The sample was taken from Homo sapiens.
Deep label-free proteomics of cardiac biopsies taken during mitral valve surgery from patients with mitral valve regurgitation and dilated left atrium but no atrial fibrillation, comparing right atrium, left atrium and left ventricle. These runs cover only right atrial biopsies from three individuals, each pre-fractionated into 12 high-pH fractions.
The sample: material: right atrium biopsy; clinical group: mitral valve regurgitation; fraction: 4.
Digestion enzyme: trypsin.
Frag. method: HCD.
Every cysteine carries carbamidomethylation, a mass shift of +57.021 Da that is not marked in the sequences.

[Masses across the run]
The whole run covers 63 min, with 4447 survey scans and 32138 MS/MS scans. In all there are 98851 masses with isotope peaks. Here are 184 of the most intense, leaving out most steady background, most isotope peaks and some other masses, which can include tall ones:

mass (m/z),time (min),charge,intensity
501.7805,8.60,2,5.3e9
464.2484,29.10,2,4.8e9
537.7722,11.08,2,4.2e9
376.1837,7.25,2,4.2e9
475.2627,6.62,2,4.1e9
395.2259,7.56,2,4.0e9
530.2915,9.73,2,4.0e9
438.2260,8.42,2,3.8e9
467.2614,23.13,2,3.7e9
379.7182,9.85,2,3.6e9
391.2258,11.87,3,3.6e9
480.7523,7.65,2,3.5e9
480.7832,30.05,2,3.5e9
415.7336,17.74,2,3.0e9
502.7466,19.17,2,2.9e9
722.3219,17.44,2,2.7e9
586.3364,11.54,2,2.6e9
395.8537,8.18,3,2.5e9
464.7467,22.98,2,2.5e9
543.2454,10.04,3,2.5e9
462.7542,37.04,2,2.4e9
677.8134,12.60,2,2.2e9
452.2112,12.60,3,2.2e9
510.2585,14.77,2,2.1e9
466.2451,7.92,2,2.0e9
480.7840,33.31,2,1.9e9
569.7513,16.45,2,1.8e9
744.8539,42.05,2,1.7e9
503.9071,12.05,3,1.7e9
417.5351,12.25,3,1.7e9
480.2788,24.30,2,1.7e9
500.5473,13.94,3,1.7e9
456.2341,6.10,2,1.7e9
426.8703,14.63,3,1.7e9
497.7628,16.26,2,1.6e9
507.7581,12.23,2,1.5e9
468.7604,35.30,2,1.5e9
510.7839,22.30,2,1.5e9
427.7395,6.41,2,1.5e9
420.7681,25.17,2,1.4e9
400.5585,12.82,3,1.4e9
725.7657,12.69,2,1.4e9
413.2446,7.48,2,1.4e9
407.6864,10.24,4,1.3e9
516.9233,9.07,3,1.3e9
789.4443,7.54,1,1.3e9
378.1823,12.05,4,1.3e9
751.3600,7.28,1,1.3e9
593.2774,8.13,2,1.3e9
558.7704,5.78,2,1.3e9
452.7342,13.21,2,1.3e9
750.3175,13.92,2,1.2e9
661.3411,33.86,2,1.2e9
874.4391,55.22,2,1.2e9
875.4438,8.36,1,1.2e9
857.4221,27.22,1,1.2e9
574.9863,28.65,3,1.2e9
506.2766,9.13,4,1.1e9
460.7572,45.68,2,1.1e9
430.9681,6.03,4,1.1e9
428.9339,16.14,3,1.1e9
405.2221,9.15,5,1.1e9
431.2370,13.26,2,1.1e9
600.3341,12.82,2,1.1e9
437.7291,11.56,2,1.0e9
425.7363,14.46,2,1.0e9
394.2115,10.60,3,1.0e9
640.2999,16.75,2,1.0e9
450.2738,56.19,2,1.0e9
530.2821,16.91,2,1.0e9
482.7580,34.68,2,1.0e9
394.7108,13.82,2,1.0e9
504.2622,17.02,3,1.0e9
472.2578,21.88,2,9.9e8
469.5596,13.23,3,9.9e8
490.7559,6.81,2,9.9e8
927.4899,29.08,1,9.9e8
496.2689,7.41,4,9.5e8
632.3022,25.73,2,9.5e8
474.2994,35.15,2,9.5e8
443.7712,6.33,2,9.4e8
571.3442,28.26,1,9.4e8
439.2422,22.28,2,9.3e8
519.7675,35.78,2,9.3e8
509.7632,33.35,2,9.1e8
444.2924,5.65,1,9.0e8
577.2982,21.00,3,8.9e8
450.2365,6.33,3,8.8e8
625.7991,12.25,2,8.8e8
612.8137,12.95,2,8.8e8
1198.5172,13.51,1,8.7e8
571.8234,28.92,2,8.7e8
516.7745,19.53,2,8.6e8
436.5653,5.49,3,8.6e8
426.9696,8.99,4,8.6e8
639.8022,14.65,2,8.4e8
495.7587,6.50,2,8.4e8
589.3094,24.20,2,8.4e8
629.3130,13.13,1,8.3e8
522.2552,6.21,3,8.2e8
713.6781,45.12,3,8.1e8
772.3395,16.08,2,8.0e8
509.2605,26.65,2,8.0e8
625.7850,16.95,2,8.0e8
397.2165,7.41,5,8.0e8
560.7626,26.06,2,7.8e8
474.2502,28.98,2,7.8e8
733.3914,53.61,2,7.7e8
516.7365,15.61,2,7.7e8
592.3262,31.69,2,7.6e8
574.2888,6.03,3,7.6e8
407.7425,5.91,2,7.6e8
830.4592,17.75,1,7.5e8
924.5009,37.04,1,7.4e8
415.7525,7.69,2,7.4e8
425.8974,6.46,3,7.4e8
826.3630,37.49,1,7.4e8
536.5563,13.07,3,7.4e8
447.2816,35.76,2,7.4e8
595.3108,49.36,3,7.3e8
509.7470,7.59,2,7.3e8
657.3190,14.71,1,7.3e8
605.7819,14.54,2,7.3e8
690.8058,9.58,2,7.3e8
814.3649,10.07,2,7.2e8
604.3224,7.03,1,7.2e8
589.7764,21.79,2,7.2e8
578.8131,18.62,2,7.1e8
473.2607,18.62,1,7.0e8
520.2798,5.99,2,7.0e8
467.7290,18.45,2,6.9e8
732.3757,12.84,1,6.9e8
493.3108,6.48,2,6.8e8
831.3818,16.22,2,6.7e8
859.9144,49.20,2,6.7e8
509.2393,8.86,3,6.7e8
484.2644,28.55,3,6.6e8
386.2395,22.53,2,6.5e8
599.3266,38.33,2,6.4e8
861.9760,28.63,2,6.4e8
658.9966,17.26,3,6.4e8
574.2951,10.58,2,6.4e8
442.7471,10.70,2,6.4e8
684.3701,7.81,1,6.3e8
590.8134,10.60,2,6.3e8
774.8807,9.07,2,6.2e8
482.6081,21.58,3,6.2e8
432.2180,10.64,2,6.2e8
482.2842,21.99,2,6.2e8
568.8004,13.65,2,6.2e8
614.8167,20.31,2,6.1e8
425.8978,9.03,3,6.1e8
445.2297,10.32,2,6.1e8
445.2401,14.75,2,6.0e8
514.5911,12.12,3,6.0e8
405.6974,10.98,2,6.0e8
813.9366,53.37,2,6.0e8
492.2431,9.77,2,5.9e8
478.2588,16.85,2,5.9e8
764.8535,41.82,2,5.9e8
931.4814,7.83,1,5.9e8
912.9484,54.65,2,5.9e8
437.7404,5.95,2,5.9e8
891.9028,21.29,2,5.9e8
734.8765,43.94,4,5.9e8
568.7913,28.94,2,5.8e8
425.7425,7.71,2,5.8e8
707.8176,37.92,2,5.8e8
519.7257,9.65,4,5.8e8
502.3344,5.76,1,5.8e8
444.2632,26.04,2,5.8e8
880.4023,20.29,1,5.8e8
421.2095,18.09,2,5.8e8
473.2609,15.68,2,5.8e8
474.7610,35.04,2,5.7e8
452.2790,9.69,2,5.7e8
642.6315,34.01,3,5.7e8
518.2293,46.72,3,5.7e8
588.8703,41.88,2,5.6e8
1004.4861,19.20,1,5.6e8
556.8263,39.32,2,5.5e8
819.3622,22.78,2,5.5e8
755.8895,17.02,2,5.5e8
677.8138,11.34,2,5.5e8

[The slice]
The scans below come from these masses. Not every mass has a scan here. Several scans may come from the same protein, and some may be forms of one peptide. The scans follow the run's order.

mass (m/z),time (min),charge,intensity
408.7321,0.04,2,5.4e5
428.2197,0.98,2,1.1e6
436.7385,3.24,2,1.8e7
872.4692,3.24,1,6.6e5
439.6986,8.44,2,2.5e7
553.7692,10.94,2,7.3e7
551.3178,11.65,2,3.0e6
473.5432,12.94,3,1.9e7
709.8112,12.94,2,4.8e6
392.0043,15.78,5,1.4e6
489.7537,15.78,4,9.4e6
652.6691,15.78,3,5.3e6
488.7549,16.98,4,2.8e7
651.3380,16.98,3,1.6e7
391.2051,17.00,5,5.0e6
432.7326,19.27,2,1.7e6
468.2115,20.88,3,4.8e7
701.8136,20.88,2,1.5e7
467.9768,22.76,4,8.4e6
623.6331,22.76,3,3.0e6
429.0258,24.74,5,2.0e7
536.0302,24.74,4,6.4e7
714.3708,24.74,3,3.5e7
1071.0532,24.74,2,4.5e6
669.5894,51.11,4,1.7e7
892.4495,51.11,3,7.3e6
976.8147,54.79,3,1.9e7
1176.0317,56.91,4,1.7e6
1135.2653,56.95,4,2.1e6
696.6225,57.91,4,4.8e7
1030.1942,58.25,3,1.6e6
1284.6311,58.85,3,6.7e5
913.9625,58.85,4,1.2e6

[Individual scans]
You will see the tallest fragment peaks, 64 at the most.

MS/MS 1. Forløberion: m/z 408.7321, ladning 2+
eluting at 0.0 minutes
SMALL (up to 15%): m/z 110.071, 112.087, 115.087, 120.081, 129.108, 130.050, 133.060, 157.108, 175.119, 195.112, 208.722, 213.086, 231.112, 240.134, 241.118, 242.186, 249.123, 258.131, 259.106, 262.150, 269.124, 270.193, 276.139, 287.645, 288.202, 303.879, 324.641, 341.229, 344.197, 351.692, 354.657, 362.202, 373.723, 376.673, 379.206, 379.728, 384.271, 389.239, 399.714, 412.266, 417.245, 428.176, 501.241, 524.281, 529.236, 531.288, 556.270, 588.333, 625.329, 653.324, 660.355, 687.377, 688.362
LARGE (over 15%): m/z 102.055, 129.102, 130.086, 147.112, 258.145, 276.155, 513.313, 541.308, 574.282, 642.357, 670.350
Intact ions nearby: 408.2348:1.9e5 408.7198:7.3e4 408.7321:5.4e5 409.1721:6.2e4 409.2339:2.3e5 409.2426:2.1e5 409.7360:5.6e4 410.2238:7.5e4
Proposed sequence: RIAAEEK (prob. 99%)
Ion assignments: y1 = 147.112, y2 = 276.155, y6 = 660.355, b2 = 270.193, b3 = 341.229, b4 = 412.266, b5 = 541.308, b6 = 670.350, y1-H2O = 129.102, y1-NH3 = 130.086, y2-H2O = 258.145, b5-NH3 = 524.281, b5-H2O 2+ = 262.150, b6-NH3 = 653.324, a4 = 384.271, a5 = 513.313, a6 = 642.357, immonium E = 102.055, immonium R-NH3 = 112.087

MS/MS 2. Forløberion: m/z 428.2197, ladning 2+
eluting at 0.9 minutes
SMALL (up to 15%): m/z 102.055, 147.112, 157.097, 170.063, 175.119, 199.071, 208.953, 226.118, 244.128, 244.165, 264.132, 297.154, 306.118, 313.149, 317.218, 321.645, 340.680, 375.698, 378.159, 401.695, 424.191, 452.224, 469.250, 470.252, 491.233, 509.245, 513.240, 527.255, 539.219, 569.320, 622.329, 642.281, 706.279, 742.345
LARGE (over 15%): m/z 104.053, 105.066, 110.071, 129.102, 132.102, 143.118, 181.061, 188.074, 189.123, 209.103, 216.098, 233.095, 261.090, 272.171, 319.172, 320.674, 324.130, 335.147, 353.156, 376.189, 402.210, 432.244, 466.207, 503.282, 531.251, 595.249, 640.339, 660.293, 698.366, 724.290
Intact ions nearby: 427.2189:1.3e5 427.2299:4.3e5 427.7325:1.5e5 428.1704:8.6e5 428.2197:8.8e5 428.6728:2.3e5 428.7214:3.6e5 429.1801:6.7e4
Proposed sequence: SQHADKGL (prob. 99%)
Ion assignments: y1 = 132.102, y2 = 189.123, y3 = 317.218, y4 = 432.244, y5 = 503.282, y6 = 640.339, y6 2+ = 320.674, b2 = 216.098, b3 = 353.156, b4 = 424.191, b5 = 539.219, y6-H2O = 622.329, y7-H2O 2+ = 375.698, y7-NH3 2+ = 376.189, b2-NH3 = 199.071, b3-H2O = 335.147, int. HAD = 324.130, int. HADK = 452.224, immonium H = 110.071
Probably mixed in: MEEM[Oxidation]GSR/2 at m/z 428.17, with y1 = 175.119, b2 = 261.090, y3 = 319.172, y4 = 466.207, y5 = 595.249, y6 = 724.290

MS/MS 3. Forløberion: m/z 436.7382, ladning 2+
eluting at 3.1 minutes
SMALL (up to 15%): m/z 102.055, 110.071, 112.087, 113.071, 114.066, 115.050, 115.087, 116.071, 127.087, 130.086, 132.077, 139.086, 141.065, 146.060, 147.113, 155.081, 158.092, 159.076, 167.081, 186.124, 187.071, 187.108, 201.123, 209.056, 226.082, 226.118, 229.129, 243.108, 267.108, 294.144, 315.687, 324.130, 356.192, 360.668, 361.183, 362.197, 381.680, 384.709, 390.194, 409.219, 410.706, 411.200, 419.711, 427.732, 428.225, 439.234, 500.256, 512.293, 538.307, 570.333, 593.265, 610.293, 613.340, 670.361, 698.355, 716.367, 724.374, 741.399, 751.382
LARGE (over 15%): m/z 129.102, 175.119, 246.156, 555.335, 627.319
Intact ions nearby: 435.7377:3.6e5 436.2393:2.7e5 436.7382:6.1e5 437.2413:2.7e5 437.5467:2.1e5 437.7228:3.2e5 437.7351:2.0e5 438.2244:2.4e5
Proposed sequence: NQIRDAR (prob. 99%)
Ion assignments: y1 = 175.119, y2 = 246.156, y3 = 361.183, y5 2+ = 315.687, b2 = 243.108, b3 = 356.192, b4 = 512.293, b5 = 627.319, b6 = 698.355, y1-NH3 = 158.092, y2-NH3 = 229.129, y4-NH3 = 500.256, y5-NH3 = 613.340, y6-NH3 = 741.399, b2-NH3 = 226.082, b5-NH3 = 610.293, a6 = 670.361, precursor-H2O 2+ = 427.732, precursor-NH3 2+ = 428.225, int. DA-CO = 159.076, int. DA = 187.071, immonium R-NH3 = 112.087

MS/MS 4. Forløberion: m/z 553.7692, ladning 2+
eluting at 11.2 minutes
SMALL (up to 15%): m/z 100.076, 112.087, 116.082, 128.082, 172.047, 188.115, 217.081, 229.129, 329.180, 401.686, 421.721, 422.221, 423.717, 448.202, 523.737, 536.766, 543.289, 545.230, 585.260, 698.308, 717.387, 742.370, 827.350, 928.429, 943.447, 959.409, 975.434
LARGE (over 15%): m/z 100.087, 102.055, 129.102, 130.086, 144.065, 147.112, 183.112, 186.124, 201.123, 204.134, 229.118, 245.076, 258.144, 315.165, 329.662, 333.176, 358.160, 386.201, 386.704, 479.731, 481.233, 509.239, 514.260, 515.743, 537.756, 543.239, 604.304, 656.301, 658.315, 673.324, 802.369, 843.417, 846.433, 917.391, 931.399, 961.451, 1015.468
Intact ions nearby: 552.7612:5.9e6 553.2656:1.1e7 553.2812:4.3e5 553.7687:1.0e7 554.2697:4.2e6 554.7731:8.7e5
Proposed sequence: unknown

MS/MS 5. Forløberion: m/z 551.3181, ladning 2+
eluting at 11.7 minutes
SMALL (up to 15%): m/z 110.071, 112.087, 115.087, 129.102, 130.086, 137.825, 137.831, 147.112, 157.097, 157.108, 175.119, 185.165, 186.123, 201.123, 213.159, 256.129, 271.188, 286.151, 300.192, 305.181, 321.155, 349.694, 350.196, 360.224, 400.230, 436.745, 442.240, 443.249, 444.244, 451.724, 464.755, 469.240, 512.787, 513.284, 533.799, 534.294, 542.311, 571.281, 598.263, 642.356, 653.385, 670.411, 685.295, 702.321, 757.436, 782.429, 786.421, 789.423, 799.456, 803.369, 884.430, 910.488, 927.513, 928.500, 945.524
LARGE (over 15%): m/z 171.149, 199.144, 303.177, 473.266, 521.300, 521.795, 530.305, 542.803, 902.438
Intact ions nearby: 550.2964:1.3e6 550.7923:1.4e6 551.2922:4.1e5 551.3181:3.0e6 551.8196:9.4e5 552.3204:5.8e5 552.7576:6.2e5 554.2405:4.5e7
Proposed sequence: RRFPLEQR (prob. 99%)
Ion assignments: y1 = 175.119, y2 = 303.177, y5 = 642.356, y6 = 789.423, y7 = 945.524, y7 2+ = 473.266, b5 = 670.411, b6 = 799.456, b6 2+ = 400.230, b7 = 927.513, y1-H2O = 157.108, y2-NH3 = 286.151, y7-NH3 = 928.500, y7-NH3 2+ = 464.755, b3-NH3 = 443.249, b5-NH3 = 653.385, b6-NH3 = 782.429, b7-NH3 = 910.488, precursor-H2O 2+ = 542.311, precursor-NH3 2+ = 542.803, immonium R-NH3 = 112.087

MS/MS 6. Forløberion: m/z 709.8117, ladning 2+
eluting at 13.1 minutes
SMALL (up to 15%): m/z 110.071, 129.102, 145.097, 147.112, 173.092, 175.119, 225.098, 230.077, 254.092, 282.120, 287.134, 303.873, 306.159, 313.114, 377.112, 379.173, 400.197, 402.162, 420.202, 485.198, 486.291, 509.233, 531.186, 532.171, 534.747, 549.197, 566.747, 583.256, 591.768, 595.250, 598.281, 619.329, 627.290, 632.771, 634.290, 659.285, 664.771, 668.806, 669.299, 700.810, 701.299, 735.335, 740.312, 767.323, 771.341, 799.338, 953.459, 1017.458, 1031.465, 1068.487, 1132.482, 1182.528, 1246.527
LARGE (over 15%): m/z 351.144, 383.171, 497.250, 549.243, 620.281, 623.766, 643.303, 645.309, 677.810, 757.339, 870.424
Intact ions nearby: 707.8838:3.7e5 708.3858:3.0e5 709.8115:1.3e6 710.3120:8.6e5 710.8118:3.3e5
Proposed sequence: TANDM[Oxidation]IHAENMR (prob. 99%)
Ion assignments: y1 = 175.119, y2 = 306.159, y3 = 420.202, y4 = 549.243, y5 = 620.281, y6 = 757.339, y6 2+ = 379.173, y7 = 870.424, y8 = 1017.458, y8 2+ = 509.233, y9 = 1132.482, y9 2+ = 566.747, y10 = 1246.527, y10 2+ = 623.766, y11 2+ = 659.285, b2 = 173.092, b3 = 287.134, b4 = 402.162, b5 = 549.197, b7 = 799.338, y6-NH3 = 740.312, y8-CH4SO = 953.459, y9-CH4SO = 1068.487, y9-CH4SO 2+ = 534.747, y10-CH4SO = 1182.528, y10-CH4SO 2+ = 591.768, y11-CH4SO 2+ = 627.290, b5-CH4SO = 485.198, b5-H2O = 531.186, b5-NH3 = 532.171, b6-CH4SO = 598.281, b7-CH4SO = 735.335, a2 = 145.097, a7 = 771.341, precursor-CH4SO 2+ = 677.810, precursor-H2O 2+ = 700.810, precursor-NH3 2+ = 701.299, int. NDM[Oxidation] = 377.112, immonium H = 110.071

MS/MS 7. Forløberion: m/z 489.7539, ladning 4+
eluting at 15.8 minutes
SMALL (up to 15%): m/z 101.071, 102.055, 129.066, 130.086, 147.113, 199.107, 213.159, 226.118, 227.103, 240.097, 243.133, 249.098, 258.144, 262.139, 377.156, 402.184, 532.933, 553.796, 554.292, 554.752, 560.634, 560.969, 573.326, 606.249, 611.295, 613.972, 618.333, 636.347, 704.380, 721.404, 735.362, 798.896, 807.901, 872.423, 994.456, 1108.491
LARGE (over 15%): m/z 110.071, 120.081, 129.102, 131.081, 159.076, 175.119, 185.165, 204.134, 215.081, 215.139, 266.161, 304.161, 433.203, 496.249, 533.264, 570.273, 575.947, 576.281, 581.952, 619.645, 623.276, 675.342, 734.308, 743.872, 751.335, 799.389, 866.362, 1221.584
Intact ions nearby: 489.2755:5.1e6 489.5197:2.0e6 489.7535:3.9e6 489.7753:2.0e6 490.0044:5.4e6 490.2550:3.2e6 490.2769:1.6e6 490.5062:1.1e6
Proposed sequence: VLEQHKLNKDQW[Trp->Kynurenin]EER (prob. 90%)
Ion assignments: y1 = 175.119, y2 = 304.161, y3 = 433.203, y4 = 623.276, y5 = 751.335, y6 = 866.362, y7 = 994.456, y8 = 1108.491, y8 2+ = 554.752, y9 = 1221.584, y9 2+ = 611.295, y10 2+ = 675.342, y11 2+ = 743.872, y11 3+ = 496.249, y12 2+ = 807.901, y13 2+ = 872.423, y13 3+ = 581.952, y14 3+ = 619.645, b2 = 213.159, y4-NH3 = 606.249, y5-NH3 = 734.308, y11-NH3 2+ = 735.362, y12-H2O 2+ = 798.896, y12-NH3 2+ = 799.389, a2 = 185.165, int. LE-CO = 215.139, int. LE = 243.133, int. HK = 266.161, immonium Q = 101.071, immonium E = 102.055, immonium H = 110.071

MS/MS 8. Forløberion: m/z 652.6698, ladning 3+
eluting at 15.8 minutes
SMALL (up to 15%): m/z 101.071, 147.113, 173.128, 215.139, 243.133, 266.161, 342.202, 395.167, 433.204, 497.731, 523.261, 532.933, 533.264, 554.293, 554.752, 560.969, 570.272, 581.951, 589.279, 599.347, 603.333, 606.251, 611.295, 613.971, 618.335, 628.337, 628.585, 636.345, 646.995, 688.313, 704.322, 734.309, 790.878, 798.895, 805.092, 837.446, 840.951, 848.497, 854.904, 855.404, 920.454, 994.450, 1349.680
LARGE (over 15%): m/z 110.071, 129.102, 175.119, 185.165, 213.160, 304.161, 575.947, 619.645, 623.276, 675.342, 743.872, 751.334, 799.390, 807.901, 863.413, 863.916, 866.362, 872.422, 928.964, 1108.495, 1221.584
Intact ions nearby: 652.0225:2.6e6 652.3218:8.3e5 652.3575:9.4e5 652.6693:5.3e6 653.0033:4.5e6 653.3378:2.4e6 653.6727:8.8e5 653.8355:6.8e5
The same neutral mass as scan 7, in a different charge state and at about the same time. Shared peaks include that scan's y9, y9 2+, y10 2+, y11 2+, y12 2+, y13 2+, y13 3+ and y14 3+.
Proposed sequence: VLEQHKLNKDQW[Trp->Kynurenin]EER (prob. 90%)
Ion assignments: y1 = 175.119, y2 = 304.161, y3 = 433.204, y4 = 623.276, y5 = 751.334, y6 = 866.362, y7 = 994.450, y7 2+ = 497.731, y8 = 1108.495, y8 2+ = 554.752, y9 = 1221.584, y9 2+ = 611.295, y10 = 1349.680, y10 2+ = 675.342, y11 2+ = 743.872, y12 2+ = 807.901, y13 2+ = 872.422, y13 3+ = 581.951, y14 2+ = 928.964, y14 3+ = 619.645, b2 = 213.160, b3 = 342.202, b7 = 848.497, b10 2+ = 603.333, y4-NH3 = 606.251, y5-NH3 = 734.309, y12-H2O 2+ = 798.895, y12-NH3 2+ = 799.390, y13-H2O 2+ = 863.413, y13-NH3 2+ = 863.916, y14-NH3 2+ = 920.454, a2 = 185.165, precursor-NH3 3+ = 646.995, int. LE-CO = 215.139, int. LE = 243.133, int. HK = 266.161, int. EQH = 395.167, int. EQHK = 523.261, immonium Q = 101.071, immonium H = 110.071

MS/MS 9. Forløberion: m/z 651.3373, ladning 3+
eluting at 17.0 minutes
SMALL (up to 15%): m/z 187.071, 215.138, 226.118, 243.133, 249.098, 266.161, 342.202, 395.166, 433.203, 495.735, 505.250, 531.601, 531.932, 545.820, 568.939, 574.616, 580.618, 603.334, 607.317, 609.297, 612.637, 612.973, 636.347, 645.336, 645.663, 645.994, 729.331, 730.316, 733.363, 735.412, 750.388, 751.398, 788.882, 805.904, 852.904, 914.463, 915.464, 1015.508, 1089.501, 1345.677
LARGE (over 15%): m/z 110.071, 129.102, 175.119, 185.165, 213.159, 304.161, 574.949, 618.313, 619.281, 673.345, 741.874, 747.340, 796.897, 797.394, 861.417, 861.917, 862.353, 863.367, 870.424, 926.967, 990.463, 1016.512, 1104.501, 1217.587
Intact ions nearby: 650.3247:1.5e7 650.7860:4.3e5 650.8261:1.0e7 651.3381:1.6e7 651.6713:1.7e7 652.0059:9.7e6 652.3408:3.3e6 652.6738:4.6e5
Against scan 7, the neutral mass is about 4.00 Da lighter. The peaks in common include scan 7's b2, y1, y2 and y3. Moved by the same mass: that scan's y4 to 619.281, y5 to 747.340, y7 to 990.463, y8 to 1104.501, y9 to 1217.587.
Proposed sequence: VLEQHKLNKDQWEER (prob. 99%)
Ion assignments: y1 = 175.119, y2 = 304.161, y3 = 433.203, y4 = 619.281, y5 = 747.340, y7 = 990.463, y7 2+ = 495.735, y8 = 1104.501, y9 = 1217.587, y9 2+ = 609.297, y10 = 1345.677, y10 2+ = 673.345, y11 2+ = 741.874, y12 2+ = 805.904, y13 2+ = 870.424, y13 3+ = 580.618, y14 2+ = 926.967, y14 3+ = 618.313, b2 = 213.159, b3 = 342.202, b5 = 607.317, b6 = 735.412, b9 2+ = 545.820, b10 2+ = 603.334, y5-H2O = 729.331, y5-NH3 = 730.316, y11-NH3 2+ = 733.363, y12-H2O 2+ = 796.897, y12-NH3 2+ = 797.394, y13-H2O 2+ = 861.417, y13-NH3 2+ = 861.917, b12-H2O 2+ = 751.398, a2 = 185.165, precursor-H2O 3+ = 645.336, precursor-NH3 3+ = 645.663, int. LE-CO = 215.138, int. LE = 243.133, int. HK = 266.161, int. EQH = 395.166, immonium H = 110.071, precursor-NH3 3+ isotope = 645.994

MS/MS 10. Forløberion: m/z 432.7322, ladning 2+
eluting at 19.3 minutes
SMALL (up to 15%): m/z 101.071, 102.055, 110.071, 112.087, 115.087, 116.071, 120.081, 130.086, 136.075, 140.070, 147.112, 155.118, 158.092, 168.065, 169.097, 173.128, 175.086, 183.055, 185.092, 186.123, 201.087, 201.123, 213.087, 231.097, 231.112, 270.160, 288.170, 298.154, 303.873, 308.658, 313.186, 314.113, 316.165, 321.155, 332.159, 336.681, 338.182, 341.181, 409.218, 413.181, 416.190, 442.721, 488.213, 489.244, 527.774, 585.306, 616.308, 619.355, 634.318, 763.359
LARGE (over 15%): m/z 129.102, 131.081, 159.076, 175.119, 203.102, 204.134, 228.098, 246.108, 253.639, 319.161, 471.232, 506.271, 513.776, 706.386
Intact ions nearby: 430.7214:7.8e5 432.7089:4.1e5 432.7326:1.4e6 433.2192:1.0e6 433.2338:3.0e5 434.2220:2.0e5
Proposed sequence: SASLPAYR (prob. 99%)
Ion assignments: y1 = 175.119, y2 = 338.182, y3 = 409.218, y4 = 506.271, y4 2+ = 253.639, y5 = 619.355, y6 = 706.386, b2 = 159.076, b3 = 246.108, y1-NH3 = 158.092, y2-NH3 = 321.155, y4-NH3 = 489.244, b3-H2O = 228.098, b4-H2O = 341.181, a2 = 131.081, int. PA = 169.097, int. SL-CO = 173.128, int. SL = 201.123, int. PAY = 332.159, immonium R-NH3 = 112.087, immonium Y = 136.075

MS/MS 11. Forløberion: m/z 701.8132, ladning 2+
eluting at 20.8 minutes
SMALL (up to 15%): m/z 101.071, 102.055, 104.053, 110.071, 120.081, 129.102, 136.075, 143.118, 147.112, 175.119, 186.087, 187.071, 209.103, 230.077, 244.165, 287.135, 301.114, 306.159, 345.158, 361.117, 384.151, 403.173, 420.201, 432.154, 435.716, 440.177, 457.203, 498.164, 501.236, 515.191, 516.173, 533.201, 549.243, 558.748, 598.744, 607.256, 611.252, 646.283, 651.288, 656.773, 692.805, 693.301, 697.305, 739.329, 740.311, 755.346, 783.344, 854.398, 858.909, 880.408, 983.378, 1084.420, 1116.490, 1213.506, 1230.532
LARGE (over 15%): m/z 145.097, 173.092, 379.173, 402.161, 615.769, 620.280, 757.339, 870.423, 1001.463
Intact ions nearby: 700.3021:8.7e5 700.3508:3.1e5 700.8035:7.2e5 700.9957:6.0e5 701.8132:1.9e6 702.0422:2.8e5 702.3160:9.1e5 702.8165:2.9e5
Relative to scan 6, the neutral mass is about 16.00 Da lighter. Recurring here: scan 6's y1, y2, y3, y4, y5, y6, y6 2+ and y7. Moved by the same mass, divided by the ion's charge: that scan's b5 to 533.201, b7 to 783.344, y8 to 1001.463, y8 2+ to 501.236, y9 to 1116.490.
Proposed sequence: TANDMIHAENMR (prob. 99%)
Ion assignments: y1 = 175.119, y2 = 306.159, y3 = 420.201, y4 = 549.243, y5 = 620.280, y6 = 757.339, y6 2+ = 379.173, y7 = 870.423, y7 2+ = 435.716, y8 = 1001.463, y8 2+ = 501.236, y9 = 1116.490, y9 2+ = 558.748, y10 = 1230.532, y10 2+ = 615.769, y11 2+ = 651.288, b2 = 173.092, b3 = 287.135, b4 = 402.161, b5 = 533.201, b6 = 646.283, b7 = 783.344, y3-NH3 = 403.173, y6-H2O = 739.329, y6-NH3 = 740.311, y10-NH3 = 1213.506, y10-NH3 2+ = 607.256, b4-H2O = 384.151, b5-H2O = 515.191, b5-NH3 = 516.173, a2 = 145.097, a7 = 755.346, precursor-H2O 2+ = 692.805, precursor-NH3 2+ = 693.301, int. AN = 186.087, int. HA = 209.103, int. ND = 230.077, int. AND = 301.114, int. NDM = 361.117, int. ANDM = 432.154, immonium E = 102.055, immonium M = 104.053, immonium H = 110.071

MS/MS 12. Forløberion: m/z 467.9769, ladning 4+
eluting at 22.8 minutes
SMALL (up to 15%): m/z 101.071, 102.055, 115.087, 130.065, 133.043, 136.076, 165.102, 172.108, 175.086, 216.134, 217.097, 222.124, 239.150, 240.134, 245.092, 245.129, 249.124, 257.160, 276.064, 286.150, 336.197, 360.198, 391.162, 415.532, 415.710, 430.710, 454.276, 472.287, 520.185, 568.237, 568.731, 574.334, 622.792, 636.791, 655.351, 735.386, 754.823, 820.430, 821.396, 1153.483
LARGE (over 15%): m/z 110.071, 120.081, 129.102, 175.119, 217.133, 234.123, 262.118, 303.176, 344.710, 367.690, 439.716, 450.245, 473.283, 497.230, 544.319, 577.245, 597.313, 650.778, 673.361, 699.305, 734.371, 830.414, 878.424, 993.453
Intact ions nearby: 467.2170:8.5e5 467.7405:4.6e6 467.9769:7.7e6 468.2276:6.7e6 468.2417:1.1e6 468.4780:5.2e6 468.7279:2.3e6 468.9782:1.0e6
Proposed sequence: SKKQPFCDGSHFFQR (prob. 99%)
Ion assignments: y1 = 175.119, y2 = 303.176, y3 = 450.245, y4 = 597.313, y5 = 734.371, y5 2+ = 367.690, y6 = 821.396, y7 = 878.424, y7 2+ = 439.716, y8 = 993.453, y8 2+ = 497.230, y9 = 1153.483, y9 2+ = 577.245, y10 2+ = 650.778, y11 2+ = 699.305, b2 = 216.134, b4 = 472.287, b11 2+ = 636.791, y2-NH3 = 286.150, y7-H2O 2+ = 430.710, y9-H2O 2+ = 568.237, y9-NH3 2+ = 568.731, y12-NH3 2+ = 754.823, b4-H2O = 454.276, int. PF-CO = 217.133, int. PF = 245.129, int. KQ = 257.160, int. CD = 276.064, int. PFCD = 520.185, immonium Q = 101.071, immonium H = 110.071, immonium F = 120.081, immonium C(cam) = 133.043

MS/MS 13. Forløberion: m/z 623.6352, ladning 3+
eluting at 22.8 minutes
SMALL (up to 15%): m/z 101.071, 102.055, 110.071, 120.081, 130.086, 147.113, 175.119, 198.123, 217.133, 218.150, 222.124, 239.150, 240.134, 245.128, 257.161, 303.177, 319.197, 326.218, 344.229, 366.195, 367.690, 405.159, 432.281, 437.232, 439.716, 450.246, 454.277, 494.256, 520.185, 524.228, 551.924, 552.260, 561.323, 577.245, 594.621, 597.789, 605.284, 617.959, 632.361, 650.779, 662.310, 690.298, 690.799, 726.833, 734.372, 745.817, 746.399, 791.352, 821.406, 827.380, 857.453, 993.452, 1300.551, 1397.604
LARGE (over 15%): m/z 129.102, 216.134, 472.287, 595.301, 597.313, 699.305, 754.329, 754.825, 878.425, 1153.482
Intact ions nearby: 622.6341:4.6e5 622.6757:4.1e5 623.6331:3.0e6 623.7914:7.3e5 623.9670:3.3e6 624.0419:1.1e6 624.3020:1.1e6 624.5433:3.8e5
Same neutral mass as scan 12, in a different charge state and at about the same time. Shared peaks include scan 12's y6, y7, y7 2+, y8, y9, y9 2+, y10 2+ and y11 2+.
Proposed sequence: SKKQPFCDGSHFFQR (prob. 99%)
Ion assignments: y1 = 175.119, y2 = 303.177, y3 = 450.246, y4 = 597.313, y5 = 734.372, y5 2+ = 367.690, y6 = 821.406, y7 = 878.425, y7 2+ = 439.716, y8 = 993.452, y9 = 1153.482, y9 2+ = 577.245, y10 = 1300.551, y10 2+ = 650.779, y11 = 1397.604, y11 2+ = 699.305, y13 2+ = 827.380, y13 3+ = 551.924, y14 3+ = 594.621, b2 = 216.134, b3 = 344.229, b4 = 472.287, y11-H2O 2+ = 690.298, y11-NH3 2+ = 690.799, y12-H2O 2+ = 754.329, y12-NH3 2+ = 754.825, b2-H2O = 198.123, b3-H2O = 326.218, b4-H2O = 454.277, precursor-NH3 3+ = 617.959, int. PF-CO = 217.133, int. PF = 245.128, int. KQ = 257.161, int. PFC = 405.159, int. PFCD = 520.185, immonium Q = 101.071, immonium H = 110.071, immonium F = 120.081, y13 3+ isotope = 552.260

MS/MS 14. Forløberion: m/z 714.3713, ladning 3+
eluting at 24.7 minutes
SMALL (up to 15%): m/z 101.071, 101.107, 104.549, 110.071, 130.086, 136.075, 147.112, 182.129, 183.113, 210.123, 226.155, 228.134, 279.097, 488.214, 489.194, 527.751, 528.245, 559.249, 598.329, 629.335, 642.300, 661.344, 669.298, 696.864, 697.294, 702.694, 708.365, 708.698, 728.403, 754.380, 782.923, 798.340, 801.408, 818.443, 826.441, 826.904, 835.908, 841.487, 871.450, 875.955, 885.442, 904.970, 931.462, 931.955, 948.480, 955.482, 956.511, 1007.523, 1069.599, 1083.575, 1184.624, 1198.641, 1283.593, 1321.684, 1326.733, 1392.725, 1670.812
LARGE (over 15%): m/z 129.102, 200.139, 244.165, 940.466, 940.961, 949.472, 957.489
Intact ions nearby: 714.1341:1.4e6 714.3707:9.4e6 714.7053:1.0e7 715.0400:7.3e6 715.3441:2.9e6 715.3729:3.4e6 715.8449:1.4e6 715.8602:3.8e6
Proposed sequence: QVYDAHTKEIDLVNRDPK (prob. 99%)
Ion assignments: y1 = 147.112, y2 = 244.165, y5 = 629.335, y6 = 728.403, y7 = 841.487, y8 = 956.511, y9 = 1069.599, y10 = 1198.641, y11 = 1326.733, y13 2+ = 782.923, y14 2+ = 818.443, y15 2+ = 875.955, y16 2+ = 957.489, b2 = 228.134, b16 2+ = 949.472, y1-H2O = 129.102, y1-NH3 = 130.086, y2-H2O = 226.155, y16-H2O 2+ = 948.480, b2-H2O = 210.123, b4-H2O = 488.214, b4-NH3 = 489.194, b5-H2O = 559.249, b6-NH3 = 697.294, b7-NH3 = 798.340, b9-H2O 2+ = 527.751, b9-NH3 2+ = 528.245, b11-NH3 = 1283.593, b11-NH3 2+ = 642.300, b16-H2O 2+ = 940.466, b16-NH3 2+ = 940.961, a1 = 101.071, a2 = 200.139, precursor-H2O 3+ = 708.365, precursor-NH3 3+ = 708.698, int. YD = 279.097, immonium K = 101.107, immonium H = 110.071, immonium Y = 136.075

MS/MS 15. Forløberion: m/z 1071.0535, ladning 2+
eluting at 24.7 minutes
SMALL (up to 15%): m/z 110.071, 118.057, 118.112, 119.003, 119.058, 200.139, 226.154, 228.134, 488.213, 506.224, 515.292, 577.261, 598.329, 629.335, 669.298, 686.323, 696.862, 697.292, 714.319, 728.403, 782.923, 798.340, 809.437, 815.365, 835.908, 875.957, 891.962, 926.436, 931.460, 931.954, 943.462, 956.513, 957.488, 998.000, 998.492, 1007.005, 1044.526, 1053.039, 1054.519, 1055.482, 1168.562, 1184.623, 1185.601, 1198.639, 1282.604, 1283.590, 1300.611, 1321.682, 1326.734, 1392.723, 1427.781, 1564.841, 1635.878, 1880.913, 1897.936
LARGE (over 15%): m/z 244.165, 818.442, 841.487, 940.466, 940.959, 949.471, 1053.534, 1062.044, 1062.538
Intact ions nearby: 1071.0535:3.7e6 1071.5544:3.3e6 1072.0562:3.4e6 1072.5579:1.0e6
The same neutral mass as scan 14, at another charge and at about the same time. Shared peaks include that scan's y7, y8, y10, y11, y13 2+, y14 2+, y15 2+ and y16 2+.
Proposed sequence: QVYDAHTKEIDLVNRDPK (prob. 99%)
Ion assignments: y2 = 244.165, y4 = 515.292, y5 = 629.335, y6 = 728.403, y7 = 841.487, y8 = 956.513, y10 = 1198.639, y11 = 1326.734, y12 = 1427.781, y13 = 1564.841, y13 2+ = 782.923, y14 = 1635.878, y14 2+ = 818.442, y15 2+ = 875.957, y16 2+ = 957.488, b2 = 228.134, b4 = 506.224, b5 = 577.261, b6 = 714.319, b7 = 815.365, b8 = 943.462, b11 = 1300.611, b15 2+ = 891.962, b16 = 1897.936, b16 2+ = 949.471, b17 2+ = 998.000, y2-H2O = 226.154, y14-H2O 2+ = 809.437, b4-H2O = 488.213, b6-NH3 = 697.292, b7-NH3 = 798.340, b8-NH3 = 926.436, b9-NH3 = 1055.482, b10-NH3 = 1168.562, b11-H2O = 1282.604, b11-NH3 = 1283.590, b16-NH3 = 1880.913, b16-H2O 2+ = 940.466, b16-NH3 2+ = 940.959, a2 = 200.139, a6 = 686.323, precursor-H2O 2+ = 1062.044, precursor-NH3 2+ = 1062.538, immonium H = 110.071

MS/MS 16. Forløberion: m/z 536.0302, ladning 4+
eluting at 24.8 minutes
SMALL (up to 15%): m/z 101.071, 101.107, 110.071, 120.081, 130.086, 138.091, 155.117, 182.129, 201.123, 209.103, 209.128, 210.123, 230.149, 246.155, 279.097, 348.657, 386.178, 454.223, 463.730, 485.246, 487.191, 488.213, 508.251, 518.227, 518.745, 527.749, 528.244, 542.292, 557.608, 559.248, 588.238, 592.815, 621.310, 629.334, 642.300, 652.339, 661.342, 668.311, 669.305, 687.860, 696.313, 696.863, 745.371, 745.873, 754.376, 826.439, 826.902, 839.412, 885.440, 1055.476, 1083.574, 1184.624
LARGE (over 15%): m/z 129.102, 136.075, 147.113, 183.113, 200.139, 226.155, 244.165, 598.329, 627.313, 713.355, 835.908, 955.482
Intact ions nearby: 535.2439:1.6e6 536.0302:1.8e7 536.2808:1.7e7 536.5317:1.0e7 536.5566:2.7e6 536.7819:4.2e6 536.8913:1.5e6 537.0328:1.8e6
The same neutral mass as scan 14, in a different charge state and at about the same time. The peaks in common include scan 14's y1, y2 and y5.
Proposed sequence: QVYDAHTKEIDLVNRDPK (prob. 60%); or something else (prob. 40%)
Ion assignments: y1 = 147.113, y2 = 244.165, y5 = 629.334, y1-H2O = 129.102, y1-NH3 = 130.086, y2-H2O = 226.155, b2-H2O = 210.123, b4-H2O = 488.213, b5-H2O = 559.248, b6-H2O = 696.313, b6-H2O 2+ = 348.657, b8-NH3 2+ = 463.730, b9-NH3 = 1055.476, b9-H2O 2+ = 527.749, b9-NH3 2+ = 528.244, b11-NH3 2+ = 642.300, a1 = 101.071, a2 = 200.139, int. NRD = 386.178, int. VNRD = 485.246, int. YDAH = 487.191, immonium K = 101.107, immonium H = 110.071, immonium Y = 136.075

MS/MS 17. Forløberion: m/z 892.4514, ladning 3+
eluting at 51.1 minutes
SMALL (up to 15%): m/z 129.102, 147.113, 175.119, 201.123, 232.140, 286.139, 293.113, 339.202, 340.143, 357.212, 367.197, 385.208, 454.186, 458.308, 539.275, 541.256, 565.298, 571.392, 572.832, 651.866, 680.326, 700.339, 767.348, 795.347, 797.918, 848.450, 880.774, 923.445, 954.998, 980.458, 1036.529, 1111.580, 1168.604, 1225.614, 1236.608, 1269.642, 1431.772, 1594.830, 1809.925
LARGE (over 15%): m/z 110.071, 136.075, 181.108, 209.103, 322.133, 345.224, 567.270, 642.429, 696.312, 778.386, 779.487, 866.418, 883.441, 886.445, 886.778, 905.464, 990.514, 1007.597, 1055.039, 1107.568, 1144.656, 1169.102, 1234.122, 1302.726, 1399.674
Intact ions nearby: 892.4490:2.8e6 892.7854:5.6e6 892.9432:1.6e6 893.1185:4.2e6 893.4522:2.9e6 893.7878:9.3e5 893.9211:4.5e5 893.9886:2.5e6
Proposed sequence: HAMNLEAVNTYEGTHDIHALILGR (prob. 99%)
Ion assignments: y1 = 175.119, y2 = 232.140, y3 = 345.224, y4 = 458.308, y5 = 571.392, y6 = 642.429, y7 = 779.487, y9 = 1007.597, y10 = 1144.656, y10 2+ = 572.832, y12 = 1302.726, y12 2+ = 651.866, y13 = 1431.772, y14 = 1594.830, y14 2+ = 797.918, y15 2+ = 848.450, y16 = 1809.925, y16 2+ = 905.464, y17 2+ = 954.998, y18 2+ = 990.514, y19 2+ = 1055.039, y20 2+ = 1111.580, y21 2+ = 1168.604, y22 2+ = 1234.122, y23 2+ = 1269.642, b2 = 209.103, b3 = 340.143, b4 = 454.186, b5 = 567.270, b6 = 696.312, b7 = 767.348, b8 = 866.418, b9 = 980.458, b10 2+ = 541.256, y22-NH3 2+ = 1225.614, b3-H2O = 322.133, a2 = 181.108, a5 = 539.275, precursor-H2O 3+ = 886.445, precursor-NH3 3+ = 886.778, int. YE = 293.113, immonium H = 110.071, immonium Y = 136.075, y21 2+ isotope = 1169.102

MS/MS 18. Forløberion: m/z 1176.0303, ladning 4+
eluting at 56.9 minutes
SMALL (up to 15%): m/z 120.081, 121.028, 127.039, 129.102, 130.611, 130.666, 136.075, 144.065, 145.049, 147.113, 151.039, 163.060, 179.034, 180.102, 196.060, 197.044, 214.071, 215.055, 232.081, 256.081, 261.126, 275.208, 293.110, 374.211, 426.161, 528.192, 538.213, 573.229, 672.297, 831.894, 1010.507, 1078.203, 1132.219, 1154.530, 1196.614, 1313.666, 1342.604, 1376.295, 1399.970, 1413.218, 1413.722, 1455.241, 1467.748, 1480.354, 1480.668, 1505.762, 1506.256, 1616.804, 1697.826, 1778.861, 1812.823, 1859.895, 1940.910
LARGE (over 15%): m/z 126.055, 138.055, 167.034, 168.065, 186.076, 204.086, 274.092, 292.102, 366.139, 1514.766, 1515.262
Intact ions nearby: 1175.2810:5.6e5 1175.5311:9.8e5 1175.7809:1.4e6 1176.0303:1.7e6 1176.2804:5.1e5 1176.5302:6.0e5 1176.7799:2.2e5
Proposed sequence: none found

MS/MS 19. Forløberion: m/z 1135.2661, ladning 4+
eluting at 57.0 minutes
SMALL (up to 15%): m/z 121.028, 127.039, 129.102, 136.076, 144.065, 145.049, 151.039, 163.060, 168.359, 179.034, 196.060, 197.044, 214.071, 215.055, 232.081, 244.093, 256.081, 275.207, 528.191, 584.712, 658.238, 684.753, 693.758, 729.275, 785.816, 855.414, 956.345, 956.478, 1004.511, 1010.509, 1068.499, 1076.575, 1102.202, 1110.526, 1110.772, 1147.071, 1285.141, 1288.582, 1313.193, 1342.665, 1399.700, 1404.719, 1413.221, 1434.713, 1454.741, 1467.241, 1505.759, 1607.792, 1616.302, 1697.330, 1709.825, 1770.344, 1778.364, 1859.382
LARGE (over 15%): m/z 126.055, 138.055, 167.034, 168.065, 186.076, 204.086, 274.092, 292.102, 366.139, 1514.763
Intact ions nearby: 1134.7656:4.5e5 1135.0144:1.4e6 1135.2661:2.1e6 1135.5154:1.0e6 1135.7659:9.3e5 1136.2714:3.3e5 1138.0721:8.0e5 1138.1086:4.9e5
Proposed sequence: no peptide assigned

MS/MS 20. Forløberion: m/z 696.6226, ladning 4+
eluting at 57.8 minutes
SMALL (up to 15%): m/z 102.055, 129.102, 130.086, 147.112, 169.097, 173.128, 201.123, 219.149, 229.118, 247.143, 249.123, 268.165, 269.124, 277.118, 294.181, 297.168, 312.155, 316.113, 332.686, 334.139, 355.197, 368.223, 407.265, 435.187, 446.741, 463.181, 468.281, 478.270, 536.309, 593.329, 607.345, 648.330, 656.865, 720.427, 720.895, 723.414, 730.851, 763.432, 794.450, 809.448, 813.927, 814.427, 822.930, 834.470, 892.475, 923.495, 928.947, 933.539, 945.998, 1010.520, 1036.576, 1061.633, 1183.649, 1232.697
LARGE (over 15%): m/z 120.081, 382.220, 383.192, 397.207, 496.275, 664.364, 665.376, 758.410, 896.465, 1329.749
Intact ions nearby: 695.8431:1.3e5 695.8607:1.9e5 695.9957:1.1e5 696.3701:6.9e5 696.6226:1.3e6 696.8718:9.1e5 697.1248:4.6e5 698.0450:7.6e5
Proposed sequence: no confident match

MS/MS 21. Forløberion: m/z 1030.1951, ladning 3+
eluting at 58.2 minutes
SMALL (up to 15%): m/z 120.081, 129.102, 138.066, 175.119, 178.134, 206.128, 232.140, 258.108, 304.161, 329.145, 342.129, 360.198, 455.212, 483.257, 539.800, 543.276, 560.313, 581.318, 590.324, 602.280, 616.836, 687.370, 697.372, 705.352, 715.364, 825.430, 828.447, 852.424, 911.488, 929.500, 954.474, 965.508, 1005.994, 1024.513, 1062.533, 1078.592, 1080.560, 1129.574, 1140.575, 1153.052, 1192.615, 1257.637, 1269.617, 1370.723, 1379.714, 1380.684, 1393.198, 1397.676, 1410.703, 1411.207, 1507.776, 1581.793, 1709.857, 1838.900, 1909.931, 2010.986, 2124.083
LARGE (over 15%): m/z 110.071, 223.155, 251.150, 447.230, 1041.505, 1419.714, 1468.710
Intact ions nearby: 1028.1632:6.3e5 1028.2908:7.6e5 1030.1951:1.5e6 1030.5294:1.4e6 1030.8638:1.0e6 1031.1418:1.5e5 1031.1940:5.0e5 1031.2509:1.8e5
Proposed sequence: HIPDEIFLLTAEQIAQEVSEQHLSQGR (prob. 99%)
Ion assignments: y1 = 175.119, y2 = 232.140, y3 = 360.198, y4 = 447.230, y5 = 560.313, y6 = 697.372, y7 = 825.430, y8 = 954.474, y9 = 1041.505, y10 = 1140.575, y11 = 1269.617, y12 = 1397.676, y13 = 1468.710, y14 = 1581.793, y15 = 1709.857, y16 = 1838.900, y17 = 1909.931, y18 = 2010.986, y18 2+ = 1005.994, y19 = 2124.083, y19 2+ = 1062.533, y21 2+ = 1192.615, y25 2+ = 1419.714, b2 = 251.150, b6 = 705.352, b7 = 852.424, b8 = 965.508, b8 2+ = 483.257, b9 = 1078.592, b9 2+ = 539.800, b10 2+ = 590.324, b12 = 1379.714, b13 = 1507.776, y25-H2O 2+ = 1410.703, y25-NH3 2+ = 1411.207, b10-H2O 2+ = 581.318, b11-H2O 2+ = 616.836, a2 = 223.155, precursor-NH3 3+ = 1024.513, int. EQ = 258.108, int. AEQ = 329.145, int. PDE = 342.129, int. IPDE = 455.212, int. PDEIF = 602.280, int. PDEIFL = 715.364, immonium H = 110.071, immonium F = 120.081

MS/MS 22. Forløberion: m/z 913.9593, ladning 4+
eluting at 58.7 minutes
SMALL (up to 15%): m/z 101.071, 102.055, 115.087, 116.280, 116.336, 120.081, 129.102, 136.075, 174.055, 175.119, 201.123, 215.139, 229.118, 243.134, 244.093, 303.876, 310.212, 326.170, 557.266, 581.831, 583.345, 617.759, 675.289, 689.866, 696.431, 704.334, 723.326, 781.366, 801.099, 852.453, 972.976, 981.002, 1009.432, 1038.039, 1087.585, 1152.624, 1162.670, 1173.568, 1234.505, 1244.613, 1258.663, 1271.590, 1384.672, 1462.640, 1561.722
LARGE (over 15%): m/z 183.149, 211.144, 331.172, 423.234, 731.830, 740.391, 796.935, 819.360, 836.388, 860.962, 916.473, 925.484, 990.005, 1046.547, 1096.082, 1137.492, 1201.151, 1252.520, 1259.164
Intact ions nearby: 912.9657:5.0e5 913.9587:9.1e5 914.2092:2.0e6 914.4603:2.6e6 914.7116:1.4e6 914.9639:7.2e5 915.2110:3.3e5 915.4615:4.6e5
Proposed sequence: SSRPEFDW[Trp->Kynurenin]QDPLVLEEQLTTDEILIRDTFR (prob. 90%)
Ion assignments: y1 = 175.119, y3 = 423.234, y9 2+ = 581.831, y11 2+ = 689.866, y12 2+ = 740.391, y13 2+ = 796.935, y14 2+ = 860.962, y15 2+ = 925.484, y16 2+ = 990.005, y17 2+ = 1046.547, y18 2+ = 1096.082, y19 2+ = 1152.624, y20 2+ = 1201.151, y20 3+ = 801.099, y21 2+ = 1258.663, b3 = 331.172, b5 = 557.266, b6 = 704.334, b7 = 819.360, b8 = 1009.432, b9 = 1137.492, b10 = 1252.520, b11 2+ = 675.289, b12 2+ = 731.830, b13 = 1561.722, b13 2+ = 781.366, y14-NH3 2+ = 852.453, y15-H2O 2+ = 916.473, y16-H2O 2+ = 981.002, y17-NH3 2+ = 1038.039, b10-H2O = 1234.505, b10-H2O 2+ = 617.759, int. PL-CO = 183.149, int. PL = 211.144, int. LT = 215.139, int. LE = 243.134, int. QD = 244.093, int. PLV = 310.212, int. DPL = 326.170, immonium Q = 101.071, immonium E = 102.055, immonium F = 120.081, y21 2+ isotope = 1259.164

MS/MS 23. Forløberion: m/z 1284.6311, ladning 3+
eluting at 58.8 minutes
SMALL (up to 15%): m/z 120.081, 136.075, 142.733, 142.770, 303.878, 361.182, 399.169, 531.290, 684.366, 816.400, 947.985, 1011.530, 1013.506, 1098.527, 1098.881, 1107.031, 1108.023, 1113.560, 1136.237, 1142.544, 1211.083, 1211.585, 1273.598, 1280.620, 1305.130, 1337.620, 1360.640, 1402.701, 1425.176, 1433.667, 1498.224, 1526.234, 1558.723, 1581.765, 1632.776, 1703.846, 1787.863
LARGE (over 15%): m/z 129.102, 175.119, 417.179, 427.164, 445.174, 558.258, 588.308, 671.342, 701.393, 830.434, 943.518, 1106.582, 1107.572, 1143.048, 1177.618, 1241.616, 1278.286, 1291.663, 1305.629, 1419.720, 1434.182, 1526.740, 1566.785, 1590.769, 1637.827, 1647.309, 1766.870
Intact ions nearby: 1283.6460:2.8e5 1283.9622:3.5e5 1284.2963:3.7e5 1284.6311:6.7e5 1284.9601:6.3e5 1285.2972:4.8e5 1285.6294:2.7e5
Proposed sequence: CSSILLHGKEQPLDEELKDAFQNAYLELGGLGER with a sodium ion in place of a proton (+21.982 Da); the site is not settled (prob. 40%); or something else (prob. 60%)
Ion assignments: y1 = 175.119, y3 = 361.182, y5 = 531.290, y6 = 588.308, y7 = 701.393, y8 = 830.434, y9 = 943.518, y10 = 1106.582, y11 = 1177.618, y12 = 1291.663, y13 = 1419.720, y14 = 1566.785, y15 = 1637.827, y7-NH3 = 684.366, y13-NH3 = 1402.701, y23-NH3 2+ = 1280.620, immonium F = 120.081, immonium Y = 136.075

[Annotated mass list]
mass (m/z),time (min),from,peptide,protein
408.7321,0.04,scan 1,RIAAEEK,ATP5ME (or a close relative)
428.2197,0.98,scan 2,SQHADKGL,TMX4
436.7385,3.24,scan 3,NQIRDAR,GNB1 (or a close relative)
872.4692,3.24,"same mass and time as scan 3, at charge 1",NQIRDAR,GNB1 (or a close relative)
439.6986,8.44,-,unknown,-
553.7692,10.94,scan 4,unknown,-
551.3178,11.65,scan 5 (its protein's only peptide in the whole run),RRFPLEQR,CLPB (rests on one peptide)
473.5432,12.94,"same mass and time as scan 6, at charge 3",TANDM[Oxidation]IHAENMR,MSN
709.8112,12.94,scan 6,TANDM[Oxidation]IHAENMR,MSN
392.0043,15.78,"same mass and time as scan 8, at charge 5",VLEQHKLNKDQW[Trp->Kynurenin]EER,MSN
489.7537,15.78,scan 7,VLEQHKLNKDQW[Trp->Kynurenin]EER,MSN
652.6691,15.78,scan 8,VLEQHKLNKDQW[Trp->Kynurenin]EER,MSN
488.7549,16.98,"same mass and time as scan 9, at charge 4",VLEQHKLNKDQWEER,MSN
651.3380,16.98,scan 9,VLEQHKLNKDQWEER,MSN
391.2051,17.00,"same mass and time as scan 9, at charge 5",VLEQHKLNKDQWEER,MSN
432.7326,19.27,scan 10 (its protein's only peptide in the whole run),SASLPAYR,ABLIM3 (rests on one peptide)
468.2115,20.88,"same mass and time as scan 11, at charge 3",TANDMIHAENMR,MSN
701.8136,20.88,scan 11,TANDMIHAENMR,MSN
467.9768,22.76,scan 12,SKKQPFCDGSHFFQR,CISD3
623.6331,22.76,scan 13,SKKQPFCDGSHFFQR,CISD3
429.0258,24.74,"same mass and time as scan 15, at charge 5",QVYDAHTKEIDLVNRDPK,CAV1
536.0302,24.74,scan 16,QVYDAHTKEIDLVNRDPK (uncertain),"CAV1, if the peptide is right"
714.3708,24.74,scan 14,QVYDAHTKEIDLVNRDPK,CAV1
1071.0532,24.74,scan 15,QVYDAHTKEIDLVNRDPK,CAV1
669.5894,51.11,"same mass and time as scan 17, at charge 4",HAMNLEAVNTYEGTHDIHALILGR,GCDH
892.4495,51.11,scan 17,HAMNLEAVNTYEGTHDIHALILGR,GCDH
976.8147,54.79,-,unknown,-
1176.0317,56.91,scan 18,unknown,-
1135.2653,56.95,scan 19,unknown,-
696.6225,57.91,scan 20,unknown,-
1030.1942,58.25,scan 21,HIPDEIFLLTAEQIAQEVSEQHLSQGR,ME3
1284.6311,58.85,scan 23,"CSSILLHGKEQPLDEELKDAFQNAYLELGGLGER and a sodium ion in place of a proton (+21.982 Da), position not fixed by the fragments (only a guess)","ATP1A1, if the peptide is right"
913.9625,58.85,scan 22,SSRPEFDW[Trp->Kynurenin]QDPLVLEEQLTTDEILIRDTFR,GCDH

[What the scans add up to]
- Scans 6, 7, 8, 9 and 11: 2 peptides of Moesin (MSN, P26038). These scans cover residues 157-171 and 539-550 of its 577 residues.
- Scans 17 and 22: 2 peptides of Glutaryl-CoA dehydrogenase, mitochondrial (GCDH, Q92947). These scans cover residues 43-72 and 403-426 of its 438 residues.